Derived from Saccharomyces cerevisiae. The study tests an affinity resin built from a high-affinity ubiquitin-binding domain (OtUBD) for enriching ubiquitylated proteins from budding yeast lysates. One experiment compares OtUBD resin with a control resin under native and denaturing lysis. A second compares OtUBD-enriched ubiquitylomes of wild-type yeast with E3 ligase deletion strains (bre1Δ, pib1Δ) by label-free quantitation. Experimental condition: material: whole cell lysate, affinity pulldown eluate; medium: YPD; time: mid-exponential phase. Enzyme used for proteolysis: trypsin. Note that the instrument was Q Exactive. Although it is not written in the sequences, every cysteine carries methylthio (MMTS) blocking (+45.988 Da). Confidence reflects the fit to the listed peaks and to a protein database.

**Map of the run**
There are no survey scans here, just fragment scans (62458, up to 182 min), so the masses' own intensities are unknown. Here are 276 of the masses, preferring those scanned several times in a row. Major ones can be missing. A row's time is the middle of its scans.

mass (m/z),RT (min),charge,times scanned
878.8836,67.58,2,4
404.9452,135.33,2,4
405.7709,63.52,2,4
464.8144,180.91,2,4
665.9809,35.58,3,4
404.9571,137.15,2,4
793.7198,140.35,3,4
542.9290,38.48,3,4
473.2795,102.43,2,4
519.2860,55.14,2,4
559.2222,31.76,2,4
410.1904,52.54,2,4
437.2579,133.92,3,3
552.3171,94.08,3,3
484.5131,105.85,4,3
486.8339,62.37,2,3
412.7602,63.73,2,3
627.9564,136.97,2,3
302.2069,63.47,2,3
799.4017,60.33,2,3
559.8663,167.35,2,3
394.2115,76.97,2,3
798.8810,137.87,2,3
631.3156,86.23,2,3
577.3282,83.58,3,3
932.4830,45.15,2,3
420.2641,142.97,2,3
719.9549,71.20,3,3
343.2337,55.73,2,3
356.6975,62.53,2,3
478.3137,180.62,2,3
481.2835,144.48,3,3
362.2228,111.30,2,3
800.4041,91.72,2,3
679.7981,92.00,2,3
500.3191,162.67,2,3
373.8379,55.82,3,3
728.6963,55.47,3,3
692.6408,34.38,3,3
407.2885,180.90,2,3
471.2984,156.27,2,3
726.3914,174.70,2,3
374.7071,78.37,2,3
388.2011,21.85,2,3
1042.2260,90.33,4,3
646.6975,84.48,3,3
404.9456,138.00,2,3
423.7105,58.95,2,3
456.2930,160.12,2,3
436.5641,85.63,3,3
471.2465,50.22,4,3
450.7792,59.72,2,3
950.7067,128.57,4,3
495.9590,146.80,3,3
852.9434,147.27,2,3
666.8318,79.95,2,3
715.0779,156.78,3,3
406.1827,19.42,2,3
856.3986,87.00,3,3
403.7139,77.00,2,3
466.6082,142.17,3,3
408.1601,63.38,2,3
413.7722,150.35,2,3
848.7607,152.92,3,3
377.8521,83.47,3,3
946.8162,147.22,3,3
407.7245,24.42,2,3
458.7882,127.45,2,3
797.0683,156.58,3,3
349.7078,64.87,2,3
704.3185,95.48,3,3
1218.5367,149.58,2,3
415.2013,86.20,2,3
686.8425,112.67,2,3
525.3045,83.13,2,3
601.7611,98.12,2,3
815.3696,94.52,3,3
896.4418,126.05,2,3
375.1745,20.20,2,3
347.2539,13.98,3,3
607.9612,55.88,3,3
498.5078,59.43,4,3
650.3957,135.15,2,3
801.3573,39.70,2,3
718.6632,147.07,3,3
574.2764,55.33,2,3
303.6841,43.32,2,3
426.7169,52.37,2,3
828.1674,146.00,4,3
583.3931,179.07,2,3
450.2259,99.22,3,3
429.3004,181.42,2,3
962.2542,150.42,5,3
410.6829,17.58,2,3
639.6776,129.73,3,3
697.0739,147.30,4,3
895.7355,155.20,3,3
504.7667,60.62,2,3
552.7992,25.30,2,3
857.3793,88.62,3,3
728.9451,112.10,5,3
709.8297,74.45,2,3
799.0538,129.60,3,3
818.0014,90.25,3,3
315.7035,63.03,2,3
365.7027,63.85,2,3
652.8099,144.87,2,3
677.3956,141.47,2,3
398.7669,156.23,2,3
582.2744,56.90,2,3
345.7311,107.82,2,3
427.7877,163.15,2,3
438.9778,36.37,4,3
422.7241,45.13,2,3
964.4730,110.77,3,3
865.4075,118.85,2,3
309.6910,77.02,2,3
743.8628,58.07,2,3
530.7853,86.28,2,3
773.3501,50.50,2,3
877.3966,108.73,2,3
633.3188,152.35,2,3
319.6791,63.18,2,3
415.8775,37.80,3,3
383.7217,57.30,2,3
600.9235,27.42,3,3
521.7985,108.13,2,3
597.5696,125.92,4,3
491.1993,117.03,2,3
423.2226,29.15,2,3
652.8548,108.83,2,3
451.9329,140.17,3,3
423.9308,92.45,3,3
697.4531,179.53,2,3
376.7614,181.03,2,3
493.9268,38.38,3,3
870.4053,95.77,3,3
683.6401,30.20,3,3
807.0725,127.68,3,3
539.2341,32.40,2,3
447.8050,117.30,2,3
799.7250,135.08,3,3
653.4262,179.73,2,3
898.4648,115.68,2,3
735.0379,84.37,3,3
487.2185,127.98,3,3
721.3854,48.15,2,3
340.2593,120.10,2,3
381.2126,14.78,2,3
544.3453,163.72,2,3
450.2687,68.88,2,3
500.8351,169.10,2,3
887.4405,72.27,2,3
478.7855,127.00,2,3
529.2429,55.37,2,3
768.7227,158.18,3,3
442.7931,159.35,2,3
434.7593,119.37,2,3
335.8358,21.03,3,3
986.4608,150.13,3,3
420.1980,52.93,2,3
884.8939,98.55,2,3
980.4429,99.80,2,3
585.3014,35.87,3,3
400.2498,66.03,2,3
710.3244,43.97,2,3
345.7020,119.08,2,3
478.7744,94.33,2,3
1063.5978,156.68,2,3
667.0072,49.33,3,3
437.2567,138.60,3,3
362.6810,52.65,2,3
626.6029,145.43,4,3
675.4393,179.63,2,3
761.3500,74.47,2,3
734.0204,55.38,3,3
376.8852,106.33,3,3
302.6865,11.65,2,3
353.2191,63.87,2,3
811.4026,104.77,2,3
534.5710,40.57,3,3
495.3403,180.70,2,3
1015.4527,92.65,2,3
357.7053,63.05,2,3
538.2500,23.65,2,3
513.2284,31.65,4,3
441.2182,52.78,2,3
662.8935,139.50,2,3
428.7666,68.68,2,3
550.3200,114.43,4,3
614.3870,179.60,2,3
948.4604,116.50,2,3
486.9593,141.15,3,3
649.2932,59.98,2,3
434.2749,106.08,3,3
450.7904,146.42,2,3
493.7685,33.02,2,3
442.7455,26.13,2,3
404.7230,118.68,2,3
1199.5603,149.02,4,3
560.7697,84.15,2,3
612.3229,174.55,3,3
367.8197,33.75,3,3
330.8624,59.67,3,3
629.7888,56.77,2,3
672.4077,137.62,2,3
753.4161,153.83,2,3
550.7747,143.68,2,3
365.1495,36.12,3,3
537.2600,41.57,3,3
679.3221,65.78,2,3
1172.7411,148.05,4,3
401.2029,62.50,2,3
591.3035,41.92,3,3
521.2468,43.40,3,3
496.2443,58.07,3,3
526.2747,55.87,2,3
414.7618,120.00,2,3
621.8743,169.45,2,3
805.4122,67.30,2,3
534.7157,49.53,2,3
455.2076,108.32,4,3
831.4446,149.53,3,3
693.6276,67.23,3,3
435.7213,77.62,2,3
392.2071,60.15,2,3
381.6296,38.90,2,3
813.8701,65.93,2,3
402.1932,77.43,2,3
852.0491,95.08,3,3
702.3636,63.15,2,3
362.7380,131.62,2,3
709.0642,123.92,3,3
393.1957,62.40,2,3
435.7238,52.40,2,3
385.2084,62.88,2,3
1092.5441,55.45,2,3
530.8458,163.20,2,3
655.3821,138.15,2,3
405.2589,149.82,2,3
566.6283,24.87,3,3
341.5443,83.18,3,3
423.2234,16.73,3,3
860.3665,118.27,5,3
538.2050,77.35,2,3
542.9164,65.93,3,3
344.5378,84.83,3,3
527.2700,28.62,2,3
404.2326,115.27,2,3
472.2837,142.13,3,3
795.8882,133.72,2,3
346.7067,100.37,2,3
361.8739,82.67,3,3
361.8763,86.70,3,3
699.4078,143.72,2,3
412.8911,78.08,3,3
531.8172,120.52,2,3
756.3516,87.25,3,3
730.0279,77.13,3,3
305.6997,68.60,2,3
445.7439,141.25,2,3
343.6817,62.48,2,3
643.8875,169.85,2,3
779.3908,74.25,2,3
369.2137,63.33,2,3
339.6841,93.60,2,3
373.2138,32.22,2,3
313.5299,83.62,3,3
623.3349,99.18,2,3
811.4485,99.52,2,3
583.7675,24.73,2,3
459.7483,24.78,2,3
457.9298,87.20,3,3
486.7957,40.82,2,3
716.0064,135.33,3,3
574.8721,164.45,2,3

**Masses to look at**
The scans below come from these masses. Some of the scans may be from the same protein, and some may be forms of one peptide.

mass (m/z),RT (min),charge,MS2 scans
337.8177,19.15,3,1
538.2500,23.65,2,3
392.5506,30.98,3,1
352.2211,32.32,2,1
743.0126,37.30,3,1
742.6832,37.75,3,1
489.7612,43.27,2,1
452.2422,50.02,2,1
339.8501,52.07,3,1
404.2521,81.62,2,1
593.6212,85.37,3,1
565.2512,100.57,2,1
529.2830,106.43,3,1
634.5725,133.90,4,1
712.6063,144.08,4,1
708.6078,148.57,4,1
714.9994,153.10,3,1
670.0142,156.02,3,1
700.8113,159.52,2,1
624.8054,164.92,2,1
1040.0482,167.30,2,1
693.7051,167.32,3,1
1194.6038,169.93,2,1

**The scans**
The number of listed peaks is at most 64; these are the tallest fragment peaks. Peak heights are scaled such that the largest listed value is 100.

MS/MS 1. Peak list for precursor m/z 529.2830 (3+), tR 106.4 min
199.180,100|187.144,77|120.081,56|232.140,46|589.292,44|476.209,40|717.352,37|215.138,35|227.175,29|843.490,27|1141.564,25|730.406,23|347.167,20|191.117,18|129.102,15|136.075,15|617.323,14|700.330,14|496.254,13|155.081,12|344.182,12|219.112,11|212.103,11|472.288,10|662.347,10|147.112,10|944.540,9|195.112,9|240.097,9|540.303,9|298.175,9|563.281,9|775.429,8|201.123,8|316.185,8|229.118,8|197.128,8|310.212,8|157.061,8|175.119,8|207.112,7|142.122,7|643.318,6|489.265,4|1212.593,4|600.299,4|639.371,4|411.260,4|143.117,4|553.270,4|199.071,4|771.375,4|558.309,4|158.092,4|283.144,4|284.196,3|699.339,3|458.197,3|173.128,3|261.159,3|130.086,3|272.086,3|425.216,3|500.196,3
Hits: unknown

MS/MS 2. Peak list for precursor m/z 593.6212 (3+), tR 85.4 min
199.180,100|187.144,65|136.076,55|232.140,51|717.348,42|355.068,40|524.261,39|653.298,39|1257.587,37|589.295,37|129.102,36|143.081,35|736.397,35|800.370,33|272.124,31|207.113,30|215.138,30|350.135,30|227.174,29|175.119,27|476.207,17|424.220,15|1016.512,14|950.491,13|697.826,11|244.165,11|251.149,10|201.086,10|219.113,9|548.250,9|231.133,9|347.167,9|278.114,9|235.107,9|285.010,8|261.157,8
Hits: {"AAEIHKEAEFEYWR": 0.99}
From: ULP1-interacting protein 3 (UIP3, P39547)
Fragment matches:
175.119	y1+
524.261	y3+
653.298	y4+
800.370	y5+
1257.587	y9+
697.826	y10++
143.081	b2+
272.124	b3+
136.076	immonium Y

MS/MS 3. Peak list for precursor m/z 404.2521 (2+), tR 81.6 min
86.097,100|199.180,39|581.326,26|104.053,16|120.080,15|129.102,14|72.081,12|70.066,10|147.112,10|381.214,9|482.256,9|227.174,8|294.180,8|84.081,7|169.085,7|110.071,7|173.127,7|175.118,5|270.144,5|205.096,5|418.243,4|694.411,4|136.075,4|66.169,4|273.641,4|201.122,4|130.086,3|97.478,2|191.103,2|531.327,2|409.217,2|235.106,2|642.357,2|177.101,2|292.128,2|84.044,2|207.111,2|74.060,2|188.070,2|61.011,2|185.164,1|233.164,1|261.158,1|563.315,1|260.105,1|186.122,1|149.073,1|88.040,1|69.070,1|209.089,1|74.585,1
Hits: {"LIVTSFK": 0.99}
From: Mitochondrial fusion and transport protein UGO1 (UGO1, Q03327)
Fragment matches:
147.112	y1+
294.180	y2+
381.214	y3+
482.256	y4+
581.326	y5+
694.411	y6+
227.174	b2+
129.102	y1-H2O+
130.086	y1-NH3+
563.315	y5-H2O+
199.180	a2+
173.127	internal VT-CO
201.122	internal VT
207.111	internal SF-CO
235.106	internal SF
72.081	immonium V
74.060	immonium T
84.081	immonium K-NH3
86.097	immonium L/I
120.080	immonium F

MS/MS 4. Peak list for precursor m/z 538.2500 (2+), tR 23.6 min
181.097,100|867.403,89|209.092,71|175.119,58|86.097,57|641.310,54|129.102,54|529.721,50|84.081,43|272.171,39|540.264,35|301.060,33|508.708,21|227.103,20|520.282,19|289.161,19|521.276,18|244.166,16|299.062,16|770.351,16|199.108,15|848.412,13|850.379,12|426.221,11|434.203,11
Hits: {"[-17.0265]-QPPETNHNR": 0.99}
From: Probable phosphatase PSR2 (PSR2, Q07949)
Fragment matches:
175.119	y1+
289.161	y2+
426.221	y3+
540.264	y4+
641.310	y5+
770.351	y6+
867.403	y7+
434.203	y7++
209.092	b2+
850.379	y7-NH3+
181.097	a2+
199.108	internal PE-CO
227.103	internal PE

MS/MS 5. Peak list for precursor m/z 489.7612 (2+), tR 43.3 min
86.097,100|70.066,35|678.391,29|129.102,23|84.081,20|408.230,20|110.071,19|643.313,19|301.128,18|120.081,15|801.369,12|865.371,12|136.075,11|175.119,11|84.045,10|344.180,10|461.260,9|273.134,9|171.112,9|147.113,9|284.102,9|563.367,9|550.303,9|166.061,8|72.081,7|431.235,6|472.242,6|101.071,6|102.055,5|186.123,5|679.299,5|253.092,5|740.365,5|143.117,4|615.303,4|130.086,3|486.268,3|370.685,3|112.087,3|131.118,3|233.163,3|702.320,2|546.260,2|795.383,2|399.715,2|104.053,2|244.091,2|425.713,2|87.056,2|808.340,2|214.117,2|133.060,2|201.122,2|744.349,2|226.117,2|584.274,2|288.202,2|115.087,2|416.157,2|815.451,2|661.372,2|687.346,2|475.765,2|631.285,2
Hits: {"YHDFLRK": 0.95}
From: Large ribosomal subunit protein uL13B (RPL16B, P26785) (or a close relative)
Fragment matches:
147.113	y1+
563.367	y4+
678.391	y5+
815.451	y6+
408.230	y6++
301.128	b2+
416.157	b3+
129.102	y1-H2O+
130.086	y1-NH3+
661.372	y5-NH3+
399.715	y6-NH3++
273.134	a2+
253.092	internal HD
84.081	immonium K-NH3
86.097	immonium L/I
110.071	immonium H
112.087	immonium R-NH3
120.081	immonium F
136.075	immonium Y

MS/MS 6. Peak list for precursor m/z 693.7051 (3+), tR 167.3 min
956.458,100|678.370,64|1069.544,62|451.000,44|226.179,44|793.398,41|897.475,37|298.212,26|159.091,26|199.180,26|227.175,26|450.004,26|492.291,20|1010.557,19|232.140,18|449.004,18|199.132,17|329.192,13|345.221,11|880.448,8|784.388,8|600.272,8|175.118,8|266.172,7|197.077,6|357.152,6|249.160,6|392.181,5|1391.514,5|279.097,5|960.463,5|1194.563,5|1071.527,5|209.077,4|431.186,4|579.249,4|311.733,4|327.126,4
Hits: {"ILALGGNSGNIIYDWFIGR": 0.99}
From: Delta(14)-sterol reductase ERG24 (ERG24, P32462)
Fragment matches:
175.118	y1+
232.140	y2+
345.221	y3+
492.291	y4+
678.370	y5+
793.398	y6+
956.458	y7+
1069.544	y8+
227.175	b2+
298.212	b3+
897.475	b10+
1010.557	b11+
880.448	b10-NH3+
199.180	a2+
279.097	internal YD
392.181	internal IYD
159.091	immonium W

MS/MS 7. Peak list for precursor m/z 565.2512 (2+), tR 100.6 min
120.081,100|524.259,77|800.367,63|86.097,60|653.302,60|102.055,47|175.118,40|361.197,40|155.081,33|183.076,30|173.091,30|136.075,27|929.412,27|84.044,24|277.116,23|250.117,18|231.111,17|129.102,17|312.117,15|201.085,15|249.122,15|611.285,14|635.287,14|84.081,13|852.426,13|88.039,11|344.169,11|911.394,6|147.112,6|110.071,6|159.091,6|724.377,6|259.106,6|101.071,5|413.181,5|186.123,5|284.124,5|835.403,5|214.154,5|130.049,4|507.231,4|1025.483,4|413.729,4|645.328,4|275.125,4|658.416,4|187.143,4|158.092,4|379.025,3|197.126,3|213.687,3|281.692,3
Relative to scan 2, the neutral mass is about 649.35 Da lighter. Recurring here: scan 2's y1+, y3+, y4+ and y5+.
Hits: {"EAEFEYWR": 0.99}
From: ULP1-interacting protein 3 (UIP3, P39547)
Fragment matches:
175.118	y1+
361.197	y2+
524.259	y3+
653.302	y4+
800.367	y5+
929.412	y6+
201.085	b2+
158.092	y1-NH3+
344.169	y2-NH3+
507.231	y3-NH3+
635.287	y4-H2O+
911.394	y6-H2O+
183.076	b2-H2O+
312.117	b3-H2O+
102.055	a1+
173.091	a2+
249.122	internal EF-CO
259.106	internal EF-H2O
277.116	internal EF
84.044	immonium E-H2O
120.081	immonium F
136.075	immonium Y
159.091	immonium W

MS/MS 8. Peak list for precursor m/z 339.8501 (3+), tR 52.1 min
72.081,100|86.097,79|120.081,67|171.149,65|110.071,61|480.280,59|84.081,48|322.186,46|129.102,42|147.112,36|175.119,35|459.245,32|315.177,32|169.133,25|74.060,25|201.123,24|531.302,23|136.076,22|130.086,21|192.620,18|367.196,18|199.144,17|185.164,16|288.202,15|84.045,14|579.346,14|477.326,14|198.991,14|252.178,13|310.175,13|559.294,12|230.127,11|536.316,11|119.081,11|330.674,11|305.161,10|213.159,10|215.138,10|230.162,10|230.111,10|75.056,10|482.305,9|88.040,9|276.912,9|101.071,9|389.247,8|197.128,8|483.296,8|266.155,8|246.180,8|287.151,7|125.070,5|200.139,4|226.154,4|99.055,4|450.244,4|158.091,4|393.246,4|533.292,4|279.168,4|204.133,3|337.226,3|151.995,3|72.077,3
Hits: {"TRGPFHFR": 0.95}
From: Large ribosomal subunit protein uL13B (RPL16B, P26785) (or a close relative)
Fragment matches:
175.119	y1+
322.186	y2+
459.245	y3+
230.127	y3++
315.177	b3+
158.091	b3++
559.294	b5+
305.161	y2-NH3+
74.060	a1+
230.162	a2+
531.302	a5+
110.071	immonium H
120.081	immonium F

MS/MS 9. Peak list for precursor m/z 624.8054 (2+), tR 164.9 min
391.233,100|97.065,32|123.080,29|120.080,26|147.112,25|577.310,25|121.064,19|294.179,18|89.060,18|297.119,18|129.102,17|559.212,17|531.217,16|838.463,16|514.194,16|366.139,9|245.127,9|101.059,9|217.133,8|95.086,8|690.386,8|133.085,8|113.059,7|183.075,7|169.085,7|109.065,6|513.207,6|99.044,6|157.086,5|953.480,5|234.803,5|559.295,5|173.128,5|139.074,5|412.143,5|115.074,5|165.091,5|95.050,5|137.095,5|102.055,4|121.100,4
Hits: no confident match

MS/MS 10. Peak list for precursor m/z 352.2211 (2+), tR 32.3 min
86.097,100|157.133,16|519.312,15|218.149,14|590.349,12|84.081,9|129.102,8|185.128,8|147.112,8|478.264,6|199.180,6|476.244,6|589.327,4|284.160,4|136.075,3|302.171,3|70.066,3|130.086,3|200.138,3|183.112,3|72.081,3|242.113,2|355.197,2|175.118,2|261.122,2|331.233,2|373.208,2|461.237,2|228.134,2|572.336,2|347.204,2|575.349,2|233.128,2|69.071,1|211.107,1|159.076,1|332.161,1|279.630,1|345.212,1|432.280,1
Hits: {"LASTIAK": 0.99}
From: Large ribosomal subunit protein uL13B (RPL16B, P26785)
Fragment matches:
147.112	y1+
218.149	y2+
331.233	y3+
432.280	y4+
519.312	y5+
590.349	y6+
185.128	b2+
373.208	b4+
129.102	y1-H2O+
130.086	y1-NH3+
200.138	y2-H2O+
572.336	y6-H2O+
355.197	b4-H2O+
157.133	a2+
345.212	a4+
159.076	internal AS
284.160	internal STI-H2O
302.171	internal STI
84.081	immonium K-NH3
86.097	immonium L/I

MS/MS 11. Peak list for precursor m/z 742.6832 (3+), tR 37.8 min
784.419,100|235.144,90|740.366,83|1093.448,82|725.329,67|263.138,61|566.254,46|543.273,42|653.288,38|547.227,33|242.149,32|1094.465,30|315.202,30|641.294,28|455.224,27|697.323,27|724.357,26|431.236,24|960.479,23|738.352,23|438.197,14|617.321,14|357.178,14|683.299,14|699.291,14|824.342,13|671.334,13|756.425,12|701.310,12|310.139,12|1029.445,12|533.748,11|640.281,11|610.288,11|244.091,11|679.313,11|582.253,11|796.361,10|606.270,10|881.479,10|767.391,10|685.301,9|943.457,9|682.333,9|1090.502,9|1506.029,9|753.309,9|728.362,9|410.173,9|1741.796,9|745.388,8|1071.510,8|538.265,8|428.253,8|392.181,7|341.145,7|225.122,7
Hits: {"SNAHLSSPTNGAENTQSNTPAK": 0.90}
From: ULP1-interacting protein 3 (UIP3, P39547)
Fragment matches:
315.202	y3+
617.321	y6+
745.388	y7+
960.479	y9+
410.173	b4+
610.288	b6+
697.323	b7+
533.748	b11++
728.362	y7-NH3+
943.457	y9-NH3+
1071.510	y10-H2O+
679.313	b7-H2O+
796.361	b16-H2O++

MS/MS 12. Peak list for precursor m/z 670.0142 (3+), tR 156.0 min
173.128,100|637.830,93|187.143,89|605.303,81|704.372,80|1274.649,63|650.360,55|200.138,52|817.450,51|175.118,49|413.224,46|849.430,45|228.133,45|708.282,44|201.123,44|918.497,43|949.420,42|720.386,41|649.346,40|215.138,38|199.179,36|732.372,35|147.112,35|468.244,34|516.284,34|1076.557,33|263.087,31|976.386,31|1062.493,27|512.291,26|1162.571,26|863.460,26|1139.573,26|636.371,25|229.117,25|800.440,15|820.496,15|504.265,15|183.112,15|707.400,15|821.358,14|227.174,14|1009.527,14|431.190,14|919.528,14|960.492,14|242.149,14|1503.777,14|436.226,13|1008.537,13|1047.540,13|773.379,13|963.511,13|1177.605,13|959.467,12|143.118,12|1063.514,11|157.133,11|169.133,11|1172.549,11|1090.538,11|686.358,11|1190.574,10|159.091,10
Hits: {"KCLILDLDETLVHSSFK selected as M+1": 0.99}
From: Probable phosphatase PSR2 (PSR2, Q07949) (or a close relative)
Fragment matches:
147.112	y1+
468.244	y4+
605.303	y5+
704.372	y6+
817.450	y7+
918.497	y8+
1047.540	y9+
1162.571	y10+
1503.777	y13+
504.265	b4+
732.372	b6+
960.492	b8+
1190.574	b10+
686.358	y6-H2O+
1172.549	b10-H2O+

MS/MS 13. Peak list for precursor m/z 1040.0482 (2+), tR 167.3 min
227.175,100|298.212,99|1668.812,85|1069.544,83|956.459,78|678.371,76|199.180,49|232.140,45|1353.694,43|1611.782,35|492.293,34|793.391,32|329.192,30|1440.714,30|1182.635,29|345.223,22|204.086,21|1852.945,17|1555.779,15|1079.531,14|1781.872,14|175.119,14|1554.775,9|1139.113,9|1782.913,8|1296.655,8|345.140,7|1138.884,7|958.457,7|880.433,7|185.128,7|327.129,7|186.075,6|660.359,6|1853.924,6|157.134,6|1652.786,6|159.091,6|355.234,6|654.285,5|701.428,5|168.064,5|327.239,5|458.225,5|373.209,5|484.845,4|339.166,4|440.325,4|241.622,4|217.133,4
Same neutral mass as scan 6, in a different charge state and at about the same time. Shared peaks include scan 6's y1+, y2+, y3+, y4+, y5+, y6+, y7+ and y8+.
Hits: {"ILALGGNSGNIIYDWFIGR": 0.90}
From: Delta(14)-sterol reductase ERG24 (ERG24, P32462)
Fragment matches:
175.119	y1+
232.140	y2+
345.223	y3+
492.293	y4+
678.371	y5+
793.391	y6+
956.459	y7+
1069.544	y8+
1182.635	y9+
1296.655	y10+
1353.694	y11+
1440.714	y12+
1554.775	y13+
1611.782	y14+
1668.812	y15+
1781.872	y16+
1852.945	y17+
227.175	b2+
298.212	b3+
199.180	a2+
157.134	internal LA-CO
185.128	internal LA
355.234	internal LALG
159.091	immonium W
1555.779	y13+ isotope

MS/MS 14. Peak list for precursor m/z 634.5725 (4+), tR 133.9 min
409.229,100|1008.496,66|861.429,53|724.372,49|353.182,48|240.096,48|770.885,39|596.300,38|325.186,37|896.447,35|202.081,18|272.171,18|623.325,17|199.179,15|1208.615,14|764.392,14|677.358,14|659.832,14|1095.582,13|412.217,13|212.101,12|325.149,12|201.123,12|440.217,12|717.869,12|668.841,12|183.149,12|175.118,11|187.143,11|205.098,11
Hits: {"NPISPSVSNVGFQSIFHTVDHPR": 0.90, "PNISPSVSNVGFQSIFHTVDHPR": 0.05}
From: Target of rapamycin complex 2 subunit BIT61 (BIT61, P47041)
Fragment matches, assuming the first:
175.118	y1+
272.171	y2+
409.229	y3+
623.325	y5+
724.372	y6+
861.429	y7+
1008.496	y8+
1208.615	y10+
668.841	y11++
770.885	y13++
212.101	b2+
325.186	b3+
412.217	b4+
596.300	b6+
896.447	b9+
659.832	y11-H2O++
677.358	b7-H2O+
764.392	b8-H2O+
201.123	internal IS
202.081	internal SN
205.098	internal GF

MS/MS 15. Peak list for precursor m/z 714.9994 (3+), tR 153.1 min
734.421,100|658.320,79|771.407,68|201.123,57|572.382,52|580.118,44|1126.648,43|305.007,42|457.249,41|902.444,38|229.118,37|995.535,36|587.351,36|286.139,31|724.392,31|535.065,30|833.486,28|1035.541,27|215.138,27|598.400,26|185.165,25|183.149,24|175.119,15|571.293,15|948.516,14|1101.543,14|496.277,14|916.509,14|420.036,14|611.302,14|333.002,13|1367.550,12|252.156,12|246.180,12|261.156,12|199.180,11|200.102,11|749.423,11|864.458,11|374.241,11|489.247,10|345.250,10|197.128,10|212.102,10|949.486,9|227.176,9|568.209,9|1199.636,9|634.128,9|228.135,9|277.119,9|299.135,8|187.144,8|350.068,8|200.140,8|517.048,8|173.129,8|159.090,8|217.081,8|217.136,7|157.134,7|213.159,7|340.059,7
Hits: {"YSDAMM[+15.9949]NVLAQMISNPNAR selected as M+1": 0.60, "YSDAM[+15.9949]MNVLAQMISNPNAR selected as M+1": 0.30}
From: Importin subunit beta-1 (KAP95, Q06142)
Fragment matches, assuming the first:
175.119	y1+
457.249	y4+
571.293	y5+
658.320	y6+
771.407	y7+
902.444	y8+
1101.543	y10+
568.209	b5+
299.135	internal SNP

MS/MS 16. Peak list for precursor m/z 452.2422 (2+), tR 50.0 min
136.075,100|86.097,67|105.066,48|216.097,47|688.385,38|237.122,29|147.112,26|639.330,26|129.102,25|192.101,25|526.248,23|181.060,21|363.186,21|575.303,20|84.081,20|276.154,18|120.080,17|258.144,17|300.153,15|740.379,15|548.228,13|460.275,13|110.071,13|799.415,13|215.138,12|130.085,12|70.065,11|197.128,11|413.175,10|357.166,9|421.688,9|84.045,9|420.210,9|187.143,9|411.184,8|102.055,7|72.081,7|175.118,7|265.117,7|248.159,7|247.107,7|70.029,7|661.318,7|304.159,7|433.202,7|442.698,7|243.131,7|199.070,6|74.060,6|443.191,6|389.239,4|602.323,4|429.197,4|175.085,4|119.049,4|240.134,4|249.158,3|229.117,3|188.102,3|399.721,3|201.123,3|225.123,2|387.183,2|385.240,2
Hits: {"SQIDALEK": 0.99}
From: UBP3-associated protein BRE5 (BRE5, P53741)
Fragment matches:
147.112	y1+
276.154	y2+
389.239	y3+
460.275	y4+
575.303	y5+
688.385	y6+
216.097	b2+
129.102	y1-H2O+
130.085	y1-NH3+
258.144	y2-H2O+
799.415	y7-NH3+
399.721	y7-H2O++
199.070	b2-NH3+
188.102	a2+
300.153	internal IDA
429.197	internal DALE
84.045	immonium E-H2O
84.081	immonium K-NH3
86.097	immonium L/I
102.055	immonium E

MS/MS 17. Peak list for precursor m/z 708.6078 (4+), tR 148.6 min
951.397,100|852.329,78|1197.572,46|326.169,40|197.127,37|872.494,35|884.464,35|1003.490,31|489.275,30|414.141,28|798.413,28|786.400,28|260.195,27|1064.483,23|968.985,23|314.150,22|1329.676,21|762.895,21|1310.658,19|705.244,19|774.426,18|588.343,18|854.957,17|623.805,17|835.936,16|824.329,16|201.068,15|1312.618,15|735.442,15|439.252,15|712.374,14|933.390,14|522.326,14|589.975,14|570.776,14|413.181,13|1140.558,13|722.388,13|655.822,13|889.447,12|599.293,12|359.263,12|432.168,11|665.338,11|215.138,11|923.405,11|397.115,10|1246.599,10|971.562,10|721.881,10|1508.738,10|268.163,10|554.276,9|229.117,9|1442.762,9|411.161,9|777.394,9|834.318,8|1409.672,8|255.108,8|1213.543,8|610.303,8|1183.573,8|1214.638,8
Hits: {"YMHSADFVLPVEIDDQVHNVYVIK": 0.99}
From: Probable phosphatase PSR2 (PSR2, Q07949)
Fragment matches:
260.195	y2+
359.263	y3+
522.326	y4+
735.442	y6+
872.494	y7+
971.562	y8+
1214.638	y10+
1329.676	y11+
665.338	y11++
1442.762	y12+
721.881	y12++
786.400	y13++
835.936	y14++
884.464	y15++
589.975	y15+++
432.168	b3+
852.329	b7+
951.397	b8+
1064.483	b9+
777.394	y13-H2O++
834.318	b7-H2O+
933.390	b8-H2O+
824.329	a7+
923.405	a8+
197.127	internal PV
229.117	internal VE
326.169	internal PVE
411.161	internal HSAD
439.252	internal LPVE
554.276	internal PVEID
722.388	y12++ isotope

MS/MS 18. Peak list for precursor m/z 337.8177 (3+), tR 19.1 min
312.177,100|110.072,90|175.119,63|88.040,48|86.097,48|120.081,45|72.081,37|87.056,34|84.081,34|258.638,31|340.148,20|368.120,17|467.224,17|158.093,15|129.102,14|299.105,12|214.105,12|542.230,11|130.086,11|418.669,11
Hits: {"NAFHDDHR": 0.99}
From: Protein SUR7 (SUR7, P54003)
Fragment matches:
175.119	y1+
312.177	y2+
214.105	y3++
542.230	y4+
340.148	y5++
87.056	a1+
158.093	a2+
368.120	internal HDD
88.040	immonium D
110.072	immonium H
120.081	immonium F

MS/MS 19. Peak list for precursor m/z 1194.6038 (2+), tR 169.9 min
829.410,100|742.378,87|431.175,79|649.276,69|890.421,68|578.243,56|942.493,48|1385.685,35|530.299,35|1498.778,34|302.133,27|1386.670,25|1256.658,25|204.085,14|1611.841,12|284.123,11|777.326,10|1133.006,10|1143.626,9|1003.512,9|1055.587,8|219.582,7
Hits: {"[+42.0106]-STAEFAQLLENSILSPDQNIR": 0.99}
From: Importin subunit beta-1 (KAP95, Q06142)
Fragment matches:
530.299	y4+
742.378	y6+
829.410	y7+
942.493	y8+
1055.587	y9+
1256.658	y11+
1385.685	y12+
1498.778	y13+
1611.841	y14+
302.133	b3+
431.175	b4+
578.243	b5+
649.276	b6+
777.326	b7+
890.421	b8+
1003.512	b9+
284.123	b3-H2O+

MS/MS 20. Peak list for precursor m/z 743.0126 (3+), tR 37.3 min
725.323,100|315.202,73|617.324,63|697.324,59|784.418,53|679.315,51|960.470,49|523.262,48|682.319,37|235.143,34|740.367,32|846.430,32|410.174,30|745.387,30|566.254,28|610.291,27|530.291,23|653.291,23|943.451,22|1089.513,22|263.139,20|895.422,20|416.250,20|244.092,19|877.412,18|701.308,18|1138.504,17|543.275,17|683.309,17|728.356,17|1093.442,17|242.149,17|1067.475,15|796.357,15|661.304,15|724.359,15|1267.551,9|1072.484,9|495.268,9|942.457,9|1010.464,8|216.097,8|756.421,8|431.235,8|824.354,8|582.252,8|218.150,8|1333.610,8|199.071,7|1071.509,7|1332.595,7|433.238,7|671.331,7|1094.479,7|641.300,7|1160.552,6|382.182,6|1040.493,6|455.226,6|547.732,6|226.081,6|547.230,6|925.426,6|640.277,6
Relative to scan 11, this peptide measures about 0.99 Da heavier. The peaks in common include scan 11's b4+, b6+, b7+, y3+, y6+, y7+ and y9+.
Hits: {"SNAHLSSPTN[+0.9840]GAENTQSNTPAK": 0.98}
From: ULP1-interacting protein 3 (UIP3, P39547)
Fragment matches:
218.150	y2+
315.202	y3+
416.250	y4+
530.291	y5+
617.324	y6+
745.387	y7+
846.430	y8+
960.470	y9+
1089.513	y10+
1160.552	y11+
1332.595	y13+
410.174	b4+
523.262	b5+
610.291	b6+
697.324	b7+
895.422	b9+
1067.475	b11+
1138.504	b12+
1267.551	b13+
728.356	y7-NH3+
942.457	y9-H2O+
943.451	y9-NH3+
1071.509	y10-H2O+
1072.484	y10-NH3+
679.315	b7-H2O+
877.412	b9-H2O+
382.182	a4+
495.268	a5+
216.097	internal NT
226.081	internal EN-H2O
244.092	internal EN
1333.610	y13+ isotope

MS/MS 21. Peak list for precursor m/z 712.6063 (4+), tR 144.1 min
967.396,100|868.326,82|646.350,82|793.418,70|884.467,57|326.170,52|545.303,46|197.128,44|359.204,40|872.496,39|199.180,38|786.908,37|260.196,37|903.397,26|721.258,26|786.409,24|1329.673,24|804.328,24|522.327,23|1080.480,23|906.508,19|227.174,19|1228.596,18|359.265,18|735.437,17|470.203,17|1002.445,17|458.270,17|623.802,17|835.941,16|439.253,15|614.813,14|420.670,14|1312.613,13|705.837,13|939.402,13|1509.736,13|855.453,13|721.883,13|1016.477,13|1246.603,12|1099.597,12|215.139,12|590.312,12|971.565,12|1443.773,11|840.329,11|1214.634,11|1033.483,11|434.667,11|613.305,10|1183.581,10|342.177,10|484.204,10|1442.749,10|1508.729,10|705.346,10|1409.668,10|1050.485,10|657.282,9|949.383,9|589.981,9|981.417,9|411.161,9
Compared with scan 17, this peptide measures about 15.99 Da heavier. Shared peaks include that scan's y8+, y11+, y12+, y12++, y13++, y14++, y15++ and y15+++. Shifted by that mass: scan 17's b7+ to 868.326, b8+ to 967.396, b9+ to 1080.480.
Hits: {"YM[+15.9949]HSADFVLPVEIDDQVHNVYVIK": 0.99}
From: Probable phosphatase PSR2 (PSR2, Q07949)
Fragment matches:
260.196	y2+
359.265	y3+
522.327	y4+
735.437	y6+
872.496	y7+
971.565	y8+
1329.673	y11+
1442.749	y12+
721.883	y12++
786.409	y13++
835.941	y14++
884.467	y15++
589.981	y15+++
721.258	b6+
868.326	b7+
434.667	b7++
967.396	b8+
484.204	b8++
1080.480	b9+
804.328	b7-CH4SO+
903.397	b8-CH4SO+
949.383	b8-H2O+
1016.477	b9-CH4SO+
840.329	a7+
939.402	a8+
326.170	internal PVE
411.161	internal HSAD
439.253	internal LPVE
590.312	y15+++ isotope
786.908	y13++ isotope

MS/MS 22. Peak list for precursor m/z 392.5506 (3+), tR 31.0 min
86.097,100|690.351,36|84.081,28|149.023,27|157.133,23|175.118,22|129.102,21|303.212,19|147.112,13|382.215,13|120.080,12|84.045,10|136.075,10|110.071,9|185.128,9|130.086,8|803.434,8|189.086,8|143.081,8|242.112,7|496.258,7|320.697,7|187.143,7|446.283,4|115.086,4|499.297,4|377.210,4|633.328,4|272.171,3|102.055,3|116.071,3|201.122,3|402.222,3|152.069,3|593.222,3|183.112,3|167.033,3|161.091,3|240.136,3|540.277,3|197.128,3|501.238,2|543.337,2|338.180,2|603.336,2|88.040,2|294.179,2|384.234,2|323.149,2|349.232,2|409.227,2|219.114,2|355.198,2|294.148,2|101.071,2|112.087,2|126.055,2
Hits: {"LASTIGSQDKR": 0.99}
From: GTP-binding protein RHB1 (RHB1, P25378)
Fragment matches:
175.118	y1+
303.212	y2+
633.328	y5+
690.351	y6+
803.434	y7+
402.222	y7++
496.258	y9++
185.128	b2+
355.198	b4-H2O+
157.133	a2+
161.091	internal ST-CO
189.086	internal ST
84.045	immonium Q-NH3
84.081	immonium K-NH3
86.097	immonium L/I
88.040	immonium D
101.071	immonium Q
112.087	immonium R-NH3

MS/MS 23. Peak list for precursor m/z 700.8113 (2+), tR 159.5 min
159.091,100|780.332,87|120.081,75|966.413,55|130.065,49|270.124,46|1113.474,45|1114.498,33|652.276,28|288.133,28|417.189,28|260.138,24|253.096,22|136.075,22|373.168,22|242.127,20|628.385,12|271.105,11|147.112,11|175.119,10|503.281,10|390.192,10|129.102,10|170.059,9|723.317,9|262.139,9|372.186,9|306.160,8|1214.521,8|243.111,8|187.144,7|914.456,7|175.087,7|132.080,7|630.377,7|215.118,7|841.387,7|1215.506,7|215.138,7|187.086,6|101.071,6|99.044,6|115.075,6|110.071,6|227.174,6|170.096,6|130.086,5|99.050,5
Hits: {"WTFWGACLQDK": 0.99}
From: Protein SUR7 (SUR7, P54003)
Fragment matches:
147.112	y1+
262.139	y2+
390.192	y3+
503.281	y4+
652.276	y5+
723.317	y6+
780.332	y7+
966.413	y8+
1113.474	y9+
1214.521	y10+
288.133	b2+
129.102	y1-H2O+
130.086	y1-NH3+
372.186	y3-H2O+
373.168	y3-NH3+
270.124	b2-H2O+
417.189	b3-H2O+
260.138	a2+
101.071	immonium Q
120.081	immonium F
159.091	immonium W

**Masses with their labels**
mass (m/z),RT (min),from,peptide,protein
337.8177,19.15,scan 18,NAFHDDHR,SUR7
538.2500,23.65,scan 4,[-17.0265]-QPPETNHNR,PSR2
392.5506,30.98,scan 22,LASTIGSQDKR,RHB1
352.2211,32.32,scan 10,LASTIAK,RPL16B
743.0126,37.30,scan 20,SNAHLSSPTN[+0.9840]GAENTQSNTPAK,UIP3
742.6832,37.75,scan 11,SNAHLSSPTNGAENTQSNTPAK,UIP3
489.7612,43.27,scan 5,YHDFLRK,RPL16B (or a close relative)
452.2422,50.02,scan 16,SQIDALEK,BRE5
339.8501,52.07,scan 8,TRGPFHFR,RPL16B (or a close relative)
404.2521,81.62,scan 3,LIVTSFK,UGO1
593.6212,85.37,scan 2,AAEIHKEAEFEYWR,UIP3
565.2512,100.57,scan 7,EAEFEYWR,UIP3
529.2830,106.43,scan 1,unknown,-
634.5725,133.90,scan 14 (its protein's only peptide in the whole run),NPISPSVSNVGFQSIFHTVDHPR,BIT61 (rests on one peptide)
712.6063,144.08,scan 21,YM[+15.9949]HSADFVLPVEIDDQVHNVYVIK,PSR2
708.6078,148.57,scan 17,YMHSADFVLPVEIDDQVHNVYVIK,PSR2
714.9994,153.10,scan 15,YSDAMM[+15.9949]NVLAQMISNPNAR selected as M+1 (site uncertain),KAP95
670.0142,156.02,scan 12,KCLILDLDETLVHSSFK selected as M+1,PSR2 (or a close relative)
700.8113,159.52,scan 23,WTFWGACLQDK,SUR7
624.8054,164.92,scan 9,unknown,-
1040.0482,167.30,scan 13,ILALGGNSGNIIYDWFIGR,ERG24
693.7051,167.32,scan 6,ILALGGNSGNIIYDWFIGR,ERG24
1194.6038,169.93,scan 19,[+42.0106]-STAEFAQLLENSILSPDQNIR,KAP95

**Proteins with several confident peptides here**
- Scans 2, 7, 11 and 20: 3 peptides of ULP1-interacting protein 3 (UIP3, P39547). These scans cover residues 167-188 and 213-226 of its 235 residues.
- Scans 4, 12, 17 and 21: 3 peptides of Probable phosphatase PSR2 (PSR2, Q07949). These scans cover residues 22-30 and 228-268 of its 397 residues. 1 of the peptides could also come from a close relative.
- Scans 5, 8 and 10: 3 peptides of Large ribosomal subunit protein uL13B (RPL16B, P26785). These scans cover residues 18-24, 53-59 and 66-73 of its 198 residues. 2 of the peptides could also come from a close relative.
- Scans 15 and 19: 2 peptides of Importin subunit beta-1 (KAP95, Q06142). These scans cover residues 2-22 and 677-695 of its 861 residues.
- Scans 18 and 23: 2 peptides of Protein SUR7 (SUR7, P54003). These scans cover residues 60-70 and 174-181 of its 302 residues.